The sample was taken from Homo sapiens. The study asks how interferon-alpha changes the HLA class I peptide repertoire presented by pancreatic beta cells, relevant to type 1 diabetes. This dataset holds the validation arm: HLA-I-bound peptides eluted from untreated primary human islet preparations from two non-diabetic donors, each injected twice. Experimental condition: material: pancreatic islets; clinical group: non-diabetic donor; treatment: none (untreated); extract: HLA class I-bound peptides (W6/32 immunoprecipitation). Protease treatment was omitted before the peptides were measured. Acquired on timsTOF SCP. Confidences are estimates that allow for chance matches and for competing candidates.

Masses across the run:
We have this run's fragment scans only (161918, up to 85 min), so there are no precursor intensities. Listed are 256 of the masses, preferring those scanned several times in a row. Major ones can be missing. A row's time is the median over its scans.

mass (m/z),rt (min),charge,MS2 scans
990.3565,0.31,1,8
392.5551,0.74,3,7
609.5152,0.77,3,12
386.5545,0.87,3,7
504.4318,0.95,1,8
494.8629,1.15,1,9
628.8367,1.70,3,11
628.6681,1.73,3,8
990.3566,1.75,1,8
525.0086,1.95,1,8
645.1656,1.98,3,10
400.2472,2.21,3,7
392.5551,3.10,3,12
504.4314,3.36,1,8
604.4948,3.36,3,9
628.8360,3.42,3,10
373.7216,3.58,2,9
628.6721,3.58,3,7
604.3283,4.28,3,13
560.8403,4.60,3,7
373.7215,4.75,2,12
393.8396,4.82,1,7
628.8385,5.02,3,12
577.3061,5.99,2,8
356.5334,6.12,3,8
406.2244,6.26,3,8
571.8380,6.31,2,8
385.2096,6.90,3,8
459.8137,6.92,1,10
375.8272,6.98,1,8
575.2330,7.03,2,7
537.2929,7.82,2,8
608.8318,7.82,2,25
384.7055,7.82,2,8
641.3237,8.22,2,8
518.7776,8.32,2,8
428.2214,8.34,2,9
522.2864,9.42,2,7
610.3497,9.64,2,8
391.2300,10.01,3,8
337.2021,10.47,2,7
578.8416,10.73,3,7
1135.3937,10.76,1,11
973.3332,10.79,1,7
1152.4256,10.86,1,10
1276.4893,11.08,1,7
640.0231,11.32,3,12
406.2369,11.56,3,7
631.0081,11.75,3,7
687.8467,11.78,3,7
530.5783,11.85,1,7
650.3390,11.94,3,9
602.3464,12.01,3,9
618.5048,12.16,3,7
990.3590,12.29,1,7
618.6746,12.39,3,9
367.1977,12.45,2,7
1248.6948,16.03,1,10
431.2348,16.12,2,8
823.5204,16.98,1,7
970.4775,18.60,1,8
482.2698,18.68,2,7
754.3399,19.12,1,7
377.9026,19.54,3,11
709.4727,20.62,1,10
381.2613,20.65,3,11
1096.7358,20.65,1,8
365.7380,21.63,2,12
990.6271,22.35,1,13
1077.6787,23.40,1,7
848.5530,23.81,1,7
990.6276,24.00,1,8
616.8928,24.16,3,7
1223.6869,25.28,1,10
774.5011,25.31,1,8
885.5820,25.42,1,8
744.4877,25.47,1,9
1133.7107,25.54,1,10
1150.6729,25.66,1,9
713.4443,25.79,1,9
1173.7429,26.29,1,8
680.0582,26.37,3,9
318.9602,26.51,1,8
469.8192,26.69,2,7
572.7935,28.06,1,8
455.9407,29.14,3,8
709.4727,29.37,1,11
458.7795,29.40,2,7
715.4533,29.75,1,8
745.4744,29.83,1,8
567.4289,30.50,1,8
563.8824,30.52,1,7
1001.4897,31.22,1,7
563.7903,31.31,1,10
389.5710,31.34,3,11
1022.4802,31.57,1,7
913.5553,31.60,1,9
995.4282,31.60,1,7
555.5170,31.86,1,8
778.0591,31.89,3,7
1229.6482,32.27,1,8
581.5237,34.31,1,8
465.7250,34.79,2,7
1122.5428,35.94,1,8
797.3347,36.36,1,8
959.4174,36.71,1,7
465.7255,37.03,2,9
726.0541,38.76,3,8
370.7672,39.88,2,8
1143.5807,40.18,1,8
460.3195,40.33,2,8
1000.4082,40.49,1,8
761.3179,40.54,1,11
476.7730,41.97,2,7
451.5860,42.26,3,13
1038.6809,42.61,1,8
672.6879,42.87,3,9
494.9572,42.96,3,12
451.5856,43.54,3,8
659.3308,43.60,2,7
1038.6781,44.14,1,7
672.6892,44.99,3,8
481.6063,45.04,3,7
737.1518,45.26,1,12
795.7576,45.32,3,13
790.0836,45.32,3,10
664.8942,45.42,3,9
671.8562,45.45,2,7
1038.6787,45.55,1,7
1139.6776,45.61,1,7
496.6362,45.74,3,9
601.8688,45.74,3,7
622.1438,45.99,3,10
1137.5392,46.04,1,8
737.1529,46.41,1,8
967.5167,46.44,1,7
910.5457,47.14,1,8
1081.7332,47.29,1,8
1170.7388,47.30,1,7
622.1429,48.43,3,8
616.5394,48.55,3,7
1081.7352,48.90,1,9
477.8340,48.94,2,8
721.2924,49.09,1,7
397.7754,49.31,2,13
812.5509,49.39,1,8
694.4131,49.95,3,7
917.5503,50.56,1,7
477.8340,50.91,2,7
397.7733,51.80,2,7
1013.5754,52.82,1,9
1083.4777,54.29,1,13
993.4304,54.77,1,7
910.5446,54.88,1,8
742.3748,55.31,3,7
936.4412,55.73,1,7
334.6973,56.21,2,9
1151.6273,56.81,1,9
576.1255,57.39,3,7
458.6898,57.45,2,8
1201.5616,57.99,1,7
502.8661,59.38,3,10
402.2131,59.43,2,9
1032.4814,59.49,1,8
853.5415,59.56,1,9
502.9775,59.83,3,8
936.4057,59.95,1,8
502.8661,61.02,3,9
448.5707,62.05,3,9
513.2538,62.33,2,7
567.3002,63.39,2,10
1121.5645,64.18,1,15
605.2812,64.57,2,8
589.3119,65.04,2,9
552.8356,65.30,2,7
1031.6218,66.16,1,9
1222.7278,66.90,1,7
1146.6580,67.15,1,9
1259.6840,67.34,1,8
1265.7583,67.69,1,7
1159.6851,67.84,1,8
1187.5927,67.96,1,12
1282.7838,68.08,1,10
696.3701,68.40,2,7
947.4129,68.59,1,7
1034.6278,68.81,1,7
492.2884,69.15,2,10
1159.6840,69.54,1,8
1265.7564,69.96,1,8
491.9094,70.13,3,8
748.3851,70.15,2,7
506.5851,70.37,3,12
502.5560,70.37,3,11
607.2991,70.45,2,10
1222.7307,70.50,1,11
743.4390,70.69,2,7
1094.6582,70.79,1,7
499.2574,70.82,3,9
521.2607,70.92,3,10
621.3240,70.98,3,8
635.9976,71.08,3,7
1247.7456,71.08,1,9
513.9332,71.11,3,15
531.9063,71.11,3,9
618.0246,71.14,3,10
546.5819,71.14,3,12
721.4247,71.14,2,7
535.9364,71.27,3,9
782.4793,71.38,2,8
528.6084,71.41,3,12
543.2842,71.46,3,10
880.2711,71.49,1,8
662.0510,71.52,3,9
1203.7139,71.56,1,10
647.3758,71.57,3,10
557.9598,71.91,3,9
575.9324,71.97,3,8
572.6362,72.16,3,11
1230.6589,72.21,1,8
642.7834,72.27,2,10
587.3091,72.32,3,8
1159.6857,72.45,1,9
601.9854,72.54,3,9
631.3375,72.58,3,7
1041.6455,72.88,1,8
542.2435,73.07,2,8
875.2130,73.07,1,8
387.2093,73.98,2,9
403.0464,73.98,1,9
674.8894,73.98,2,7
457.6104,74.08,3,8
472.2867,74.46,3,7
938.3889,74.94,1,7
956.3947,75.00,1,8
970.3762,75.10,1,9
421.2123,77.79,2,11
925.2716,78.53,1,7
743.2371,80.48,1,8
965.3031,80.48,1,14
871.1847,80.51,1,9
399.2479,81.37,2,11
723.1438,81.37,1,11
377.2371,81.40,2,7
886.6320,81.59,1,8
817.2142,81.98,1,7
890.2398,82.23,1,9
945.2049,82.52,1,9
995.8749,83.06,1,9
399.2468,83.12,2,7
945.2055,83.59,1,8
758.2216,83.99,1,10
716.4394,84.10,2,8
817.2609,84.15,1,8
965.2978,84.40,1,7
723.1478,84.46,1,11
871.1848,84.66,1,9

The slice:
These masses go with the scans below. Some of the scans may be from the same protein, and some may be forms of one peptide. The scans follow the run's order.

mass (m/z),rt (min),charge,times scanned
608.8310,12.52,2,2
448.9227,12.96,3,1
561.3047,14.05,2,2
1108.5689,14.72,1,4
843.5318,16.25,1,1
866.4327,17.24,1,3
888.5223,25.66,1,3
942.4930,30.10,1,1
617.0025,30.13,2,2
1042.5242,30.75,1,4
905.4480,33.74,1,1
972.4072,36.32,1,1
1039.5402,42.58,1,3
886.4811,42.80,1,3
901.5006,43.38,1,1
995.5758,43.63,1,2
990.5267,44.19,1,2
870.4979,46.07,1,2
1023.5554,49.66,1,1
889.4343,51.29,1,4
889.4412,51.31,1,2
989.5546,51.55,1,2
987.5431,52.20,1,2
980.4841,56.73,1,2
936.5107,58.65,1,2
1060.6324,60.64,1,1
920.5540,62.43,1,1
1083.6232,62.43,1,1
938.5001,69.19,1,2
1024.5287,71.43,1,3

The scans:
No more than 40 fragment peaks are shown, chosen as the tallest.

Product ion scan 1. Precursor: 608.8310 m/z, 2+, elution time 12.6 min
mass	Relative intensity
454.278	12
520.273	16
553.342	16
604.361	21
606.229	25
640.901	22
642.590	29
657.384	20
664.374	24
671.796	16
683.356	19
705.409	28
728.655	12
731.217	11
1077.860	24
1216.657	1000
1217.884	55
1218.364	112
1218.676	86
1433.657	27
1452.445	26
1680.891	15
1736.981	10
Putative IDs: unidentified

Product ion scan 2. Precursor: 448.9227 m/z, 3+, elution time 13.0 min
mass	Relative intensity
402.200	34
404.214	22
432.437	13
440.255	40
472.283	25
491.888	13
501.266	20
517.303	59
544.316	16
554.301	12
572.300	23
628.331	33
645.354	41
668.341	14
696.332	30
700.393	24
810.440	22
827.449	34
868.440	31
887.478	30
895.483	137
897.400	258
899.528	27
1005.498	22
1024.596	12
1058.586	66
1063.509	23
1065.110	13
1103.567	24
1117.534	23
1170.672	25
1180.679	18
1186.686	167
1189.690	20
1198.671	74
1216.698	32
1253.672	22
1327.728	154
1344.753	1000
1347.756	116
Putative IDs:
1) SAKDVAKQLKEQ, 0.99
Identified fragments: 1344.753 p; 1186.686 y10; 1198.671 b11; 1058.586 y9; 517.303 y4; 645.354 y5; 827.449 y7-NH3; 402.200 b4; 628.331 y5-NH3; 1170.672 a11; 472.283 y8++; 700.393 b7; 572.300 b6; 404.214 y3; 810.440 b8-H2O; 501.266 b5; 1180.679 b11-H2O; 544.316 a6; 554.301 b6-H2O

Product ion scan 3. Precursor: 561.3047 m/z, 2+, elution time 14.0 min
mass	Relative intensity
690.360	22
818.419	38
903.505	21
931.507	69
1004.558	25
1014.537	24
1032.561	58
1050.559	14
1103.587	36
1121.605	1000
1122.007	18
Putative IDs:
1) FEREKQLTA, 0.99
Identified fragments: 1121.605 p; 931.507 b7; 1032.561 b8; 818.419 b6; 1004.558 a8; 1014.537 b8-H2O; 690.360 b5; 903.505 a7

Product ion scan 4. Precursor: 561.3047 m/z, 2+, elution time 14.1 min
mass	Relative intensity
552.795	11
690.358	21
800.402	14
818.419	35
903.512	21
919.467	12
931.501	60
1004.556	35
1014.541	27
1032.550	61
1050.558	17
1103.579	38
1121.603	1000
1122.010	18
The same precursor as scan 3 and at about the same time. Recurring here: that scan's b5, b6, b7 and b8.
Putative IDs:
1) FEREKQLTA, 0.99
Identified fragments: 1121.603 p; 1032.550 b8; 931.501 b7; 1004.556 a8; 818.419 b6; 1014.541 b8-H2O; 903.512 a7; 690.358 b5; 800.402 b6-H2O; 552.795 p-NH3++

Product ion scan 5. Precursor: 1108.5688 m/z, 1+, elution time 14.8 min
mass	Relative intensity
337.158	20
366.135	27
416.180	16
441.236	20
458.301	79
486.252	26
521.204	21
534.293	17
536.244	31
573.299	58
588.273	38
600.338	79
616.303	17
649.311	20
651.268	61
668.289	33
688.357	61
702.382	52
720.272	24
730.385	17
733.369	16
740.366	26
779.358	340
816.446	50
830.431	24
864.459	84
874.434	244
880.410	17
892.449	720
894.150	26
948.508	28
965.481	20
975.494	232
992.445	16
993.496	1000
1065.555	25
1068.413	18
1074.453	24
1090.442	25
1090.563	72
Putative IDs:
1) YEKDDKLTP, 0.99
Identified fragments: 993.496 b8; 892.449 b7; 779.358 b6; 874.434 b7-H2O; 975.494 b8-H2O; 864.459 a7; 458.301 y4; 651.268 b5; 688.357 y6; 816.446 y7; 536.244 b4

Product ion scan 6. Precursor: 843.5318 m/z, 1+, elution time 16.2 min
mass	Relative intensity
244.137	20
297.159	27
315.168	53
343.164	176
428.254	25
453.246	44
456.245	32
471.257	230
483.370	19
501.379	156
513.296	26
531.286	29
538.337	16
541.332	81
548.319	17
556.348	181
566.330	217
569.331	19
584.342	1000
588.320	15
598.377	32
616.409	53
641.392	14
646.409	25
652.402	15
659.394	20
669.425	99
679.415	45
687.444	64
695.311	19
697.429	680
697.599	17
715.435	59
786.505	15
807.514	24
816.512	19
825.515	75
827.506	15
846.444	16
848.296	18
Putative IDs:
1) GVADKILK, 0.99
Identified fragments: 584.342 b6; 697.429 b7; 471.257 b5; 566.330 b6-H2O; 556.348 a6; 343.164 b4; 501.379 y4; 669.425 y6-H2O; 825.515 p-H2O; 687.444 y6; 315.168 a4; 616.409 y5; 679.415 b7-H2O; 453.246 b5-H2O; 428.254 internal ADKI; 483.370 y4-H2O; 786.505 y7

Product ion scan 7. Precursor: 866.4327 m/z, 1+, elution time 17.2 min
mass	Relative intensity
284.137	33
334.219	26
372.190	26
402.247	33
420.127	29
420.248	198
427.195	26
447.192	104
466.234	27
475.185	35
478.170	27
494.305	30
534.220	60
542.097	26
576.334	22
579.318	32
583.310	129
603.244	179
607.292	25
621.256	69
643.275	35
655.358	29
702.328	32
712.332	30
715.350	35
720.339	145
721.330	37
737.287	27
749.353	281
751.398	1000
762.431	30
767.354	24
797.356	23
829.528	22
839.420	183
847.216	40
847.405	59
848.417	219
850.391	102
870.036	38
Putative IDs:
1) DPAYSSKV, 0.99
Identified fragments: 751.398 y7; 749.353 b7; 848.417 p-H2O; 420.248 y4; 603.244 b6-H2O; 583.310 y5; 447.192 b4; 621.256 b6; 534.220 b5; 402.247 y4-H2O; 466.234 internal YSSK

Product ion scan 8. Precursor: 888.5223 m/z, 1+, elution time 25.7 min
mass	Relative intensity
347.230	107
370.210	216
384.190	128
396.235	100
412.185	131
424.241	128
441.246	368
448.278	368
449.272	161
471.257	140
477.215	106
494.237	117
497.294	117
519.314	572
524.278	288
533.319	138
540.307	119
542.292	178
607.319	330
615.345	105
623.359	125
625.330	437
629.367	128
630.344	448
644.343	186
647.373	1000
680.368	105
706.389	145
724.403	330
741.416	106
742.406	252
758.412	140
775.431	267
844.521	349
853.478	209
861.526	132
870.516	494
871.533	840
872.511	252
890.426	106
Putative IDs:
1) IQQATTVK, 0.99
Identified fragments: 647.373 y6; 519.314 y5; 870.516 p-H2O; 630.344 y6-NH3; 625.330 b6-H2O; 441.246 b4; 448.278 y4; 724.403 b7-H2O; 524.278 b5-H2O; 775.431 y7; 742.406 b7; 370.210 b3; 542.292 b5; 758.412 y7-NH3; 629.367 y6-H2O; 347.230 y3

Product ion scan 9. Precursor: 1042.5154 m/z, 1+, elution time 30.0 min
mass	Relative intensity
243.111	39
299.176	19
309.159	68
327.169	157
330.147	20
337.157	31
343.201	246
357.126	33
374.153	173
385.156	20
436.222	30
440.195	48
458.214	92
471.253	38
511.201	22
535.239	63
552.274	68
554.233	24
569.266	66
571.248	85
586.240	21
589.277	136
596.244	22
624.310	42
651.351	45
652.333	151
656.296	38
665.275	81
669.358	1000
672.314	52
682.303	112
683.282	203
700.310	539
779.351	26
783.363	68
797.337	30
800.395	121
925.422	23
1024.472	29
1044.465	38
Putative IDs:
1) NQMPTQPQV, 0.99
Identified fragments: 669.358 y6; 700.310 b6; 343.201 y3; 683.282 b6-NH3; 374.153 b3; 327.169 internal PTQ; 652.333 y6-NH3; 800.395 y7; 682.303 b6-H2O; 458.214 internal QMPT; 552.274 internal PTQPQ; 783.363 y7-NH3; 309.159 internal PTQ-H2O; 672.314 a6; 651.351 y6-H2O; 243.111 b2; 471.253 y4; 797.337 b7; 1024.472 p-H2O; 779.351 b7-H2O; 554.233 b5-H2O; 925.422 b8; 330.147 internal MPT

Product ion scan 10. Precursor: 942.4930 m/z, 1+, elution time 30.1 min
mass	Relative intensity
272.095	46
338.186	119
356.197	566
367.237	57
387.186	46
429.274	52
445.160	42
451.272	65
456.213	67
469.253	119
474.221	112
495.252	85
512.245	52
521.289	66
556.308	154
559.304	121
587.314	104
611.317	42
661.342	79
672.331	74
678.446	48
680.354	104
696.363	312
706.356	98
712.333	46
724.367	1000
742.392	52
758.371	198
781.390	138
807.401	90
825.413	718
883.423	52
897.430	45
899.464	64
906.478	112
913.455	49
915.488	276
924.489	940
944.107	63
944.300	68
Putative IDs:
1) ALSDSIHTV, 0.99
Identified fragments: 724.367 b7; 924.489 p-H2O; 825.413 b8; 356.197 y3; 696.363 a7; 758.371 y7; 556.308 y5; 559.304 a6; 338.186 y3-H2O; 474.221 b5; 587.314 b6; 706.356 b7-H2O; 807.401 b8-H2O; 456.213 b5-H2O; 451.272 y4-H2O; 387.186 b4

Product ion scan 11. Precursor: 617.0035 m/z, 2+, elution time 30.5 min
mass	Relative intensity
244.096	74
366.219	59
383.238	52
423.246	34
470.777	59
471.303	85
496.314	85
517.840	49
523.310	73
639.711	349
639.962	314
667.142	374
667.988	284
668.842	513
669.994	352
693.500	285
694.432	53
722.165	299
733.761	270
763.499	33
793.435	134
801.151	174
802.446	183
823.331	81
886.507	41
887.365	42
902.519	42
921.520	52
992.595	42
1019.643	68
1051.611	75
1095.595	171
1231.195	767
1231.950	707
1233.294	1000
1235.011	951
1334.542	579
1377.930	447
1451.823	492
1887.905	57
Putative IDs: unidentified

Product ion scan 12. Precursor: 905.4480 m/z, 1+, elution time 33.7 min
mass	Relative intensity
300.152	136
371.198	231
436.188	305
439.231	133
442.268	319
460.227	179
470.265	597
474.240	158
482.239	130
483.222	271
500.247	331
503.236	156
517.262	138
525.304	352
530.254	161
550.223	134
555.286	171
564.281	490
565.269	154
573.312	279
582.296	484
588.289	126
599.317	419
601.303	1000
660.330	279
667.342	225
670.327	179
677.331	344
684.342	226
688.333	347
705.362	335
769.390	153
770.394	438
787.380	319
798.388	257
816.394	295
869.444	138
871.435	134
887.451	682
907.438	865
Putative IDs:
1) VEAGLMSQA, 0.99
Identified fragments: 601.303 b6; 470.265 b5; 688.333 b7; 677.331 y7; 442.268 a5; 436.188 y4; 816.394 b8; 573.312 a6; 798.388 b8-H2O; 371.198 internal EAGL; 460.227 internal LMSQ; 670.327 b7-H2O; 300.152 b3; 588.289 y6-H2O

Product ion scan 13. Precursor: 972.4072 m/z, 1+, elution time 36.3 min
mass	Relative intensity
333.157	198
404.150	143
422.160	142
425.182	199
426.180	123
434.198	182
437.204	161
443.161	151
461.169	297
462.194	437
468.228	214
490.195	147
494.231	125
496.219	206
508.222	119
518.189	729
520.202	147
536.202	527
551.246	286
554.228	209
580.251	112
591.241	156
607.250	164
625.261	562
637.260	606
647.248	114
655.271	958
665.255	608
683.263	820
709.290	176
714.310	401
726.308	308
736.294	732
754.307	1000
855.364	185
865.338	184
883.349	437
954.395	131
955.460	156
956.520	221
Putative IDs:
1) EEYGGFAEA, 0.99
Identified fragments: 754.307 b7; 655.271 a6; 683.263 b6; 736.294 b7-H2O; 518.189 b5-H2O; 665.255 b6-H2O; 536.202 b5; 883.349 b8; 714.310 y7; 726.308 a7; 461.169 b4-H2O; 551.246 y6; 425.182 internal YGGF; 333.157 internal GGFA; 855.364 a8; 865.338 b8-H2O; 437.204 y4; 422.160 b3; 954.395 p-H2O; 494.231 y5; 426.180 internal YGGF isotope

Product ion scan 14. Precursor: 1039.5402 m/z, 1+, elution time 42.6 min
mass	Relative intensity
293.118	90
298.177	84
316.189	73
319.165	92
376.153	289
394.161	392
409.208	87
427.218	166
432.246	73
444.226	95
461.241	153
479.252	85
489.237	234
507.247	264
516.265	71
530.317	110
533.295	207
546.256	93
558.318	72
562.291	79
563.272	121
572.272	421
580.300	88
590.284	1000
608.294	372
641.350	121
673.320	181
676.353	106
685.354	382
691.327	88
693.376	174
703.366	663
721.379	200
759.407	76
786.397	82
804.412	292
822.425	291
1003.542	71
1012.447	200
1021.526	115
Putative IDs:
1) YETLTITQA, 0.99
Identified fragments: 590.284 b5-H2O; 703.366 b6-H2O; 394.161 b3; 608.294 b5; 804.412 b7-H2O; 822.425 b7; 507.247 b4; 489.237 b4-H2O; 533.295 y5; 721.379 b6; 693.376 a6; 1021.526 p-H2O; 319.165 y3; 293.118 b2; 580.300 a5; 479.252 a4; 298.177 internal TLT-H2O; 316.189 internal TLT; 432.246 y4; 516.265 y5-NH3

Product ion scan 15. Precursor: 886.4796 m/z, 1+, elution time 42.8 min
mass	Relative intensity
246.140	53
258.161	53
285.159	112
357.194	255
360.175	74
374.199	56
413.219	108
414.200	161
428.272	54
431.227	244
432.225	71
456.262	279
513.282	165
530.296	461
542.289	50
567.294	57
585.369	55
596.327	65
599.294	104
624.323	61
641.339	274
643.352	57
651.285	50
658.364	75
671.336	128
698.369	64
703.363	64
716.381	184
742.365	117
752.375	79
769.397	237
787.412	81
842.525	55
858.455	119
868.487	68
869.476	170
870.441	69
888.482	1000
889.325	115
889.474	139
Putative IDs:
1) VAWVGQQV, 0.98
Identified fragments: 530.296 y5; 456.262 b4; 641.339 b6; 357.194 b3; 431.227 y4; 769.397 b7; 716.381 y6; 513.282 b5; 414.200 y4-NH3; 285.159 internal VGQ; 413.219 y4-H2O; 787.412 y7; 752.375 b7-NH3; 432.225 y4 isotope; 624.323 b6-NH3; 374.199 y3; 428.272 a4; 246.140 y2

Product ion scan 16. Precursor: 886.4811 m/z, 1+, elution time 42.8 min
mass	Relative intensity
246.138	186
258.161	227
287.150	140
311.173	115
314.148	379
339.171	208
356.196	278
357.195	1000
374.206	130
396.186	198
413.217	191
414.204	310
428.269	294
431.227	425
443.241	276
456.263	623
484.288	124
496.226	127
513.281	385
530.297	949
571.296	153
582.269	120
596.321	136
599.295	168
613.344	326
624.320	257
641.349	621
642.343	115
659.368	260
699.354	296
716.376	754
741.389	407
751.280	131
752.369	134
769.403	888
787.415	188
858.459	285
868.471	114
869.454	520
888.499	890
Same precursor as scan 15 and at about the same time. Shared peaks include scan 15's b5, b6, b7, y3, y4, y5, y6 and y7.
Putative IDs:
1) VAWVGQQV, 0.99
Identified fragments: 357.195 b3; 530.297 y5; 769.403 b7; 716.376 y6; 456.263 b4; 641.349 b6; 869.454 p-NH3; 431.227 y4; 513.281 b5; 314.148 internal GQQ; 613.344 a6; 414.204 y4-NH3; 699.354 y6-NH3; 428.269 a4; 356.196 y3-H2O; 624.320 b6-NH3; 413.217 y4-H2O; 787.415 y7; 752.369 b7-NH3; 374.206 y3; 642.343 b6 isotope; 868.471 p-H2O

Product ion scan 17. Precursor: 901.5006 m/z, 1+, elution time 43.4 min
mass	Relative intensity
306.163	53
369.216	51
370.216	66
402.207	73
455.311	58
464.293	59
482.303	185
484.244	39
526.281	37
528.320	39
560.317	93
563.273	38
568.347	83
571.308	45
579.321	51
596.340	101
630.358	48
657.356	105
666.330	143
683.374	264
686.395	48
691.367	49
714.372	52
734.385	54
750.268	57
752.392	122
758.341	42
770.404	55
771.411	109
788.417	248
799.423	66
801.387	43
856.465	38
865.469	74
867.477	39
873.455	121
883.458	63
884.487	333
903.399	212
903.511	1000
Putative IDs:
1) LPASLNSSI, 0.99
Identified fragments: 884.487 p-NH3; 683.374 b7; 788.417 y8; 482.303 b5; 752.392 b8-H2O; 596.340 b6; 568.347 a6; 402.207 y4-H2O; 464.293 b5-H2O; 770.404 b8; 306.163 y3; 369.216 b4; 579.321 b6-NH3; 691.367 y7

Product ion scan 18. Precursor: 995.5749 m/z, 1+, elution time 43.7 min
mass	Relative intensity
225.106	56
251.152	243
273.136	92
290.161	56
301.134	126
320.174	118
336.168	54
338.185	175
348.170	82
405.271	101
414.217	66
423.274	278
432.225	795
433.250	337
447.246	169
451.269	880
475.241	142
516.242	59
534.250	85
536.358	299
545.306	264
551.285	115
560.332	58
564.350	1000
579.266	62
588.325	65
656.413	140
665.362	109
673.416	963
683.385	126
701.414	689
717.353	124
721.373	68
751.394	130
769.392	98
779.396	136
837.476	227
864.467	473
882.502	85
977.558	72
Putative IDs:
1) LLSHLHYL, 0.99
Identified fragments: 564.350 b5; 673.416 a6; 451.269 b4; 432.225 y3; 701.414 b6; 864.467 b7; 433.250 b4-H2O; 536.358 a5; 423.274 a4; 545.306 y4; 251.152 internal HL; 338.185 internal LSH; 475.241 internal SHLH; 751.394 y6-H2O; 301.134 internal HY; 683.385 b6-H2O; 320.174 internal LSH-H2O; 769.392 y6; 273.136 internal HY-CO; 882.502 y7; 977.558 p-H2O; 414.217 y3-H2O

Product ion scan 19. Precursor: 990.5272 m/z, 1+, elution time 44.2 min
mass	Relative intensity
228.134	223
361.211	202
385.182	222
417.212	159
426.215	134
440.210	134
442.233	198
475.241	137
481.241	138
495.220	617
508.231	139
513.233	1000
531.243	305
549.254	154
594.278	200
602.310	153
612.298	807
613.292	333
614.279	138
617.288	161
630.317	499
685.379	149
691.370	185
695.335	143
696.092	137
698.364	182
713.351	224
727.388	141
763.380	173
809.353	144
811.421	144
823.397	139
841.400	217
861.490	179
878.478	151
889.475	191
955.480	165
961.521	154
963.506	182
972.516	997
Putative IDs:
1) NLDSTVTQL, 0.90
Identified fragments: 513.233 b5-H2O; 972.516 p-H2O; 612.298 b6-H2O; 630.317 b6; 613.292 b6-NH3; 531.243 b5; 713.351 b7-H2O; 228.134 b2; 841.400 b8-H2O; 361.211 y3; 763.380 y7; 602.310 a6

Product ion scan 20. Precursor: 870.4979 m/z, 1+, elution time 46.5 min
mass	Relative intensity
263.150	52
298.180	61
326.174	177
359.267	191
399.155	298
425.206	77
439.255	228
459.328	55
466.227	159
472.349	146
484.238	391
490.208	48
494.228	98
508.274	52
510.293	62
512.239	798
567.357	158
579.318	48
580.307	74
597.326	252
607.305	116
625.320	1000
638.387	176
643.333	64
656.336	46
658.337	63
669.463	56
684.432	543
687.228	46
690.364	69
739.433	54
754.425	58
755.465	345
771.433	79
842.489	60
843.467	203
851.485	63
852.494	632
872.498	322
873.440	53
Putative IDs:
1) DAPDLLKV, 0.99
Identified fragments: 625.320 b6; 512.239 b5; 852.494 p-H2O; 684.432 y6; 484.238 a5; 755.465 y7; 399.155 b4; 597.326 a6; 439.255 internal PDLL; 359.267 y3; 326.174 internal PDL; 567.357 internal PDLLK; 472.349 y4; 607.305 b6-H2O; 494.228 b5-H2O

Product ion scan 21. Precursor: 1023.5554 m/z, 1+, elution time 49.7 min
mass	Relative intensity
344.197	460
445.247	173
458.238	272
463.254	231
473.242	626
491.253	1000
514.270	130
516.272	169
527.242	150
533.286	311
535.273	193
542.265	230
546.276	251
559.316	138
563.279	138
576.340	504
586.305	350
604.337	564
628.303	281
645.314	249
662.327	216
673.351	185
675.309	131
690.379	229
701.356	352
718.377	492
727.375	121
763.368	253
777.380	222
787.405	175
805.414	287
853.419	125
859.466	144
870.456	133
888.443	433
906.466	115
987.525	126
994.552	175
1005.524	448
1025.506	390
Putative IDs:
1) FLTEINSTV, 0.99
Identified fragments: 491.253 b4; 473.242 b4-H2O; 604.337 b5; 576.340 a5; 718.377 b6; 1005.524 p-H2O; 888.443 b8-H2O; 701.356 b6-NH3; 586.305 b5-H2O; 533.286 y5; 805.414 b7; 763.368 y7; 645.314 y6-NH3; 463.254 a4; 690.379 a6; 662.327 y6; 787.405 b7-H2O; 516.272 y5-NH3; 859.466 y8-NH3; 906.466 b8

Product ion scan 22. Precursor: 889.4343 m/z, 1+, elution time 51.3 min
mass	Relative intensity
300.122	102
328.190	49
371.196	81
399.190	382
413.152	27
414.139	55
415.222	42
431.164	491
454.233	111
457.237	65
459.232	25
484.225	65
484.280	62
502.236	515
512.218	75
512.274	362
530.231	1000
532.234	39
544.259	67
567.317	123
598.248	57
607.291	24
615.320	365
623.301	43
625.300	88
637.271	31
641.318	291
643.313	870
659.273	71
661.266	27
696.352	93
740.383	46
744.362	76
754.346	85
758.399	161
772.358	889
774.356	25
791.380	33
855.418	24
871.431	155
Putative IDs:
1) MPSDVLEV, 0.99
Identified fragments: 530.231 b5; 772.358 b7; 643.313 b6; 502.236 a5; 431.164 b4; 399.190 internal PSDV; 615.320 a6; 512.274 internal PSDVL; 641.318 internal PSDVLE; 758.399 y7; 871.431 p-H2O; 300.122 internal PSD; 625.300 b6-H2O; 754.346 b7-H2O; 744.362 a7; 512.218 b5-H2O; 457.237 internal DVLE; 328.190 internal DVL; 740.383 y7-H2O; 415.222 internal SDVL; 413.152 b4-H2O

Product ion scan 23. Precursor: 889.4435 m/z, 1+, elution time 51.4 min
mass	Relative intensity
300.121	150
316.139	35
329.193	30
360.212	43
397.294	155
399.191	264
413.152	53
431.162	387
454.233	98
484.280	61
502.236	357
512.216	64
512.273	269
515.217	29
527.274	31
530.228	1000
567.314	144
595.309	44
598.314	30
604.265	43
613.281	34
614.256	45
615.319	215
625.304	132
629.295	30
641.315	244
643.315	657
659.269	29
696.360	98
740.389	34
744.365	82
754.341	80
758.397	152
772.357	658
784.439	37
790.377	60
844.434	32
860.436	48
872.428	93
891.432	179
Same precursor as scan 22 and at about the same time. Shared peaks include scan 22's b4, b5, b6, b7 and y7.
Putative IDs:
1) MPSDVLEV, 0.99
Identified fragments: 530.228 b5; 772.357 b7; 643.315 b6; 431.162 b4; 502.236 a5; 512.273 internal PSDVL; 399.191 internal PSDV; 641.315 internal PSDVLE; 615.319 a6; 758.397 y7; 300.121 internal PSD; 625.304 b6-H2O; 744.365 a7; 754.341 b7-H2O; 512.216 b5-H2O; 413.152 b4-H2O; 360.212 y3; 740.389 y7-H2O

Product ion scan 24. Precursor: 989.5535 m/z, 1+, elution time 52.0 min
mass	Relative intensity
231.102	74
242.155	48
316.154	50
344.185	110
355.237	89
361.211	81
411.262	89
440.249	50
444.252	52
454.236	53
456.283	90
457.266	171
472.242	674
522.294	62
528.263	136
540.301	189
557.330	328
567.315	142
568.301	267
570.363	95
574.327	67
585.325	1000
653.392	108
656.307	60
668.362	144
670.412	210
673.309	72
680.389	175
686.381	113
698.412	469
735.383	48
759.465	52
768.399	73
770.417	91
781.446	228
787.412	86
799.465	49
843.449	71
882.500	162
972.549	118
Putative IDs:
1) TEIQLLTTA, 0.95
Identified fragments: 585.325 b5; 472.242 b4; 698.412 b6; 557.330 a5; 568.301 b5-NH3; 781.446 b7-H2O; 670.412 a6; 680.389 b6-H2O; 882.500 b8-H2O; 567.315 b5-H2O; 972.549 p-NH3; 344.185 b3; 456.283 internal QLLT; 355.237 internal IQL; 231.102 b2; 454.236 b4-H2O; 444.252 a4; 759.465 y7; 799.465 b7; 242.155 internal IQ

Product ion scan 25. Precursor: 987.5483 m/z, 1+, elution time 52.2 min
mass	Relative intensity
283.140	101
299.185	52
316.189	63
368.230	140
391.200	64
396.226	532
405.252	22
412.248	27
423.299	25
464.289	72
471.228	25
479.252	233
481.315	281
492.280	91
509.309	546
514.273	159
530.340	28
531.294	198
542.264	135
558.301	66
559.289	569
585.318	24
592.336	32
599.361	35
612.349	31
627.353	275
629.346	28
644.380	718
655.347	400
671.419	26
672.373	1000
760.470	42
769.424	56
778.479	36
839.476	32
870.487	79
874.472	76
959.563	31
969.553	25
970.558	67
Putative IDs:
1) LPANLYPTV, 0.99
Identified fragments: 672.373 b6; 644.380 a6; 559.289 internal PANLY; 509.309 b5; 396.226 b4; 655.347 b6-NH3; 481.315 a5; 479.252 y4; 368.230 a4; 283.140 internal PAN; 492.280 b5-NH3; 870.487 b8; 874.472 y8; 391.200 internal NLY; 316.189 y3; 769.424 b7; 592.336 y5; 969.553 p-H2O

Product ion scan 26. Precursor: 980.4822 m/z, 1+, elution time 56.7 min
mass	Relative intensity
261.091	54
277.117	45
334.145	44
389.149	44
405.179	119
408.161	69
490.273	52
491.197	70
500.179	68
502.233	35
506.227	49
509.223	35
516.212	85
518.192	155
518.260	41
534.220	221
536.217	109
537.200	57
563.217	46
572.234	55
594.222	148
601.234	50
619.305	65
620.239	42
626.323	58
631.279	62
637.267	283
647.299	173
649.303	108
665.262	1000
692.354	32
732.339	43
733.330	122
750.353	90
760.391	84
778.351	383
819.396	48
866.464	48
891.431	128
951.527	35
Putative IDs:
1) MEFEGAIIA, 0.99
Identified fragments: 665.262 b6; 778.351 b7; 637.267 a6; 594.222 b5; 891.431 b8; 405.179 internal FEGA; 750.353 a7; 408.161 b3; 537.200 b4; 261.091 b2; 277.117 internal EF; 334.145 internal FEG

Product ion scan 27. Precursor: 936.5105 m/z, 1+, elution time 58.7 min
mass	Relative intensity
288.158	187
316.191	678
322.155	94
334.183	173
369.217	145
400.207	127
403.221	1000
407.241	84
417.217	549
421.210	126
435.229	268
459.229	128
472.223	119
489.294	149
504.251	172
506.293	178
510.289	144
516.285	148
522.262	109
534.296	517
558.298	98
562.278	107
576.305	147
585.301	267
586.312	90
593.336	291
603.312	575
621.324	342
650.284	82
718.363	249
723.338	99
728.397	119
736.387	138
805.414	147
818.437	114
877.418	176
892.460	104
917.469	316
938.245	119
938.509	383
Putative IDs:
1) SLSFVSPSL, 0.99
Identified fragments: 403.221 y4; 316.191 y3; 603.312 b6-H2O; 417.217 b4-H2O; 534.296 b5; 621.324 b6; 593.336 a6; 435.229 b4; 718.363 b7; 288.158 b3; 506.293 a5; 334.183 internal SFV; 516.285 b5-H2O; 805.414 b8; 736.387 y7; 421.210 internal SFVS

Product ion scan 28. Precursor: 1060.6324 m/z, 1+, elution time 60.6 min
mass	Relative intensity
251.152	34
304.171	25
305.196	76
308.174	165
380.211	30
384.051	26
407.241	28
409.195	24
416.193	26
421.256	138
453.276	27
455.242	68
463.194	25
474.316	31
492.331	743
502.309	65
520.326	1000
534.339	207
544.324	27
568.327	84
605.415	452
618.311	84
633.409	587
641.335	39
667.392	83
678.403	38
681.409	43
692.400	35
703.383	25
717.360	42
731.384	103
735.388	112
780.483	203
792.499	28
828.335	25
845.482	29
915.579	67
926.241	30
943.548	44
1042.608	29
Putative IDs:
1) VLLGHIFYV, 0.98
Identified fragments: 520.326 b5; 492.331 a5; 633.409 b6; 605.415 a6; 780.483 b7; 308.174 internal LGH; 421.256 internal LLGH; 735.388 y6; 455.242 internal GHIF; 943.548 b8; 251.152 internal HI; 1042.608 p-H2O

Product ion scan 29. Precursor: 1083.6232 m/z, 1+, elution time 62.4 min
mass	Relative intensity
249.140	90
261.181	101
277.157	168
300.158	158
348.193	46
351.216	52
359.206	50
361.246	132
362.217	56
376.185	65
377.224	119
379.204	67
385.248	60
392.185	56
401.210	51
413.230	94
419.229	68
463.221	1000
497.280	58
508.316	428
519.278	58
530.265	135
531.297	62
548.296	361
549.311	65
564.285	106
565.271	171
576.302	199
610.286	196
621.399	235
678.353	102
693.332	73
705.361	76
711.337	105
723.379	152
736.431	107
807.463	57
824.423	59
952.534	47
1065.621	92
Putative IDs:
1) YLADIFTKL, 0.99
Identified fragments: 463.221 b4; 508.316 y4; 621.399 y5; 576.302 b5; 277.157 b2; 300.158 internal LAD; 723.379 b6; 361.246 y3; 377.224 internal FTK; 736.431 y6; 705.361 b6-H2O; 376.185 internal DIF; 824.423 b7; 807.463 y7; 359.206 internal FTK-H2O; 348.193 b3

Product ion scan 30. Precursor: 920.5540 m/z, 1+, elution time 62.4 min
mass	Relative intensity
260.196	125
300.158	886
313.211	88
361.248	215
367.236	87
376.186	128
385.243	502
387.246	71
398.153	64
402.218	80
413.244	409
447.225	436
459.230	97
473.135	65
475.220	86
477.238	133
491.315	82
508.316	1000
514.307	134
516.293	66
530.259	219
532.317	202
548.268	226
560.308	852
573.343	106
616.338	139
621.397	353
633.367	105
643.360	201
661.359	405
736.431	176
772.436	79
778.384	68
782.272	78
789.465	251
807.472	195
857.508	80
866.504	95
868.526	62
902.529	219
Compared with scan 29, the neutral mass is about 163.07 Da lighter. Recurring here: that scan's y3, y4, y5, y6 and y7. Moved by the same mass: scan 29's b4 to 300.158 (b3 here), b5 to 413.244 (b4 here), b6 to 560.308 (b5 here), b7 to 661.359 (b6 here).
Putative IDs:
1) LADIFTKL, 0.99
Identified fragments: 508.316 y4; 300.158 b3; 560.308 b5; 385.243 a4; 447.225 internal ADIF; 413.244 b4; 661.359 b6; 621.397 y5; 789.465 b7; 902.529 p-H2O; 361.248 y3; 532.317 a5; 643.360 b6-H2O; 807.472 y7; 736.431 y6; 477.238 internal DIFT; 376.186 internal DIF; 260.196 y2; 633.367 a6; 772.436 b7-NH3

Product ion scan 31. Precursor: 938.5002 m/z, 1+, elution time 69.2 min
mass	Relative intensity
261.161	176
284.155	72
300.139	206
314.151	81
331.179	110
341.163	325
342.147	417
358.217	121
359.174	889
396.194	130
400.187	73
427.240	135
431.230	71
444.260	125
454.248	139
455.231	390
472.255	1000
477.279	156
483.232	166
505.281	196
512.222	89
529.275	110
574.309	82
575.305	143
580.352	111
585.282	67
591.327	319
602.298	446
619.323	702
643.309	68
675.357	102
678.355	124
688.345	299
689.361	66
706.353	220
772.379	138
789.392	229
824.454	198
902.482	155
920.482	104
Putative IDs:
1) NPFLFSTI, 0.99
Identified fragments: 472.255 b4; 359.174 b3; 619.323 b5; 602.298 b5-NH3; 455.231 b4-NH3; 591.327 a5; 688.345 b6-H2O; 789.392 b7-H2O; 706.353 b6; 824.454 y7; 505.281 internal PFLF; 261.161 internal FL; 454.248 b4-H2O; 444.260 a4; 678.355 a6; 358.217 internal PFL; 331.179 a3; 920.482 p-H2O

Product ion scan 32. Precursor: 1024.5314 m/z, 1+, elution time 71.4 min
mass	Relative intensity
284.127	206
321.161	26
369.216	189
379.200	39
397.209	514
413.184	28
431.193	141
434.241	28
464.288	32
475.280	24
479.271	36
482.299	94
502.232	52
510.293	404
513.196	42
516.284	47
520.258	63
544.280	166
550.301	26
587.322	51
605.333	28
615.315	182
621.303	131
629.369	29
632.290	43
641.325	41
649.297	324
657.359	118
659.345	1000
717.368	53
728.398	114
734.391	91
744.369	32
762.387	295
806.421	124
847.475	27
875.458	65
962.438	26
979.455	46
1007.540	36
Putative IDs:
1) FAFPGEILM, 0.99
Identified fragments: 659.345 y6; 397.209 internal PGEI; 510.293 internal PGEIL; 649.297 b6; 762.387 b7; 284.127 internal PGE; 544.280 y5-H2O; 431.193 internal FPGE; 621.303 a6; 806.421 y7; 734.391 a7; 875.458 b8; 520.258 b5; 641.325 y6-H2O; 744.369 b7-H2O; 847.475 a8

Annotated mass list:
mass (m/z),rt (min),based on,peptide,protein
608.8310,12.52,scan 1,not assigned,-
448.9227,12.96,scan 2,SAKDVAKQLKEQ,SEC61A1 (or a close relative)
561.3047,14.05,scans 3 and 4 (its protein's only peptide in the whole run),FEREKQLTA,BLOC1S6 (rests on one peptide)
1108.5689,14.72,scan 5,YEKDDKLTP,EZR
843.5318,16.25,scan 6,GVADKILK,NMI
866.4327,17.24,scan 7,DPAYSSKV,CCAR2
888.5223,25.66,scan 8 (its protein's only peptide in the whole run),IQQATTVK,RPL9 (rests on one peptide)
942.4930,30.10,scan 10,ALSDSIHTV,PRDM4
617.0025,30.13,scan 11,not assigned,-
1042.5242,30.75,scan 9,NQMPTQPQV,EP300
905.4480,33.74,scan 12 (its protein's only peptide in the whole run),VEAGLMSQA,MIDN (rests on one peptide)
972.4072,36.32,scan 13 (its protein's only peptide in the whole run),EEYGGFAEA,SPATA20 (rests on one peptide)
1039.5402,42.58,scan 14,YETLTITQA,EIF4A1 (or a close relative)
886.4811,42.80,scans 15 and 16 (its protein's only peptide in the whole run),VAWVGQQV,ARL6IP1 (rests on one peptide)
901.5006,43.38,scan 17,LPASLNSSI,SORBS2
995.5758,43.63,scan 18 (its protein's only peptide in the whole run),LLSHLHYL,ERG (rests on one peptide)
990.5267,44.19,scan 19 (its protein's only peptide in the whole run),NLDSTVTQL,GOLGB1 (rests on one peptide)
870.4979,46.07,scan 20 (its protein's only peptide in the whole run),DAPDLLKV,SLC34A2 (rests on one peptide)
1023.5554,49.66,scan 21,FLTEINSTV,ZBED5
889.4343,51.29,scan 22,MPSDVLEV,EIF4A1
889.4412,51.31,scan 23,MPSDVLEV,EIF4A1
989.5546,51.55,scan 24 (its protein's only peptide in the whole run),TEIQLLTTA,RSBN1 (rests on one peptide)
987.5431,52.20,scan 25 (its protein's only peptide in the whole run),LPANLYPTV,RANBP10 (rests on one peptide)
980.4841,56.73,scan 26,MEFEGAIIA,SEC61A1
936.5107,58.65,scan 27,SLSFVSPSL,PRDM4
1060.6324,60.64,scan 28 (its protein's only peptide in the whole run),VLLGHIFYV,MAU2 (rests on one peptide)
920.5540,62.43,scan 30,LADIFTKL,ZBED5
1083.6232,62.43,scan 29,YLADIFTKL,ZBED5
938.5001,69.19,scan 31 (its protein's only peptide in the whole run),NPFLFSTI,THAP5 (rests on one peptide)
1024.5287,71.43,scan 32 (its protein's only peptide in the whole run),FAFPGEILM,SLC1A1 (rests on one peptide)

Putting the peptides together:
- Scans 2 and 26: 2 peptides of Protein transport protein Sec61 subunit alpha isoform 1 (SEC61A1, P61619). These scans cover residues 207-215 and 386-397 of its 476 residues. 1 of the peptides could also come from a close relative.
- Scans 10 and 27: 2 peptides of PR domain zinc finger protein 4 (PRDM4, Q9UKN5). These scans cover residues 284-292 and 349-357 of its 801 residues.
- Scans 14, 22 and 23: 2 peptides of Eukaryotic initiation factor 4A-I (EIF4A1, P60842). These scans cover residues 216-223 and 267-275 of its 406 residues. 1 of the peptides could also come from a close relative.
- Scans 21, 29 and 30: 3 peptides of Zinc finger BED domain-containing protein 5 (ZBED5, Q49AG3). These scans cover residues 476-484 and 533-541 of its 693 residues.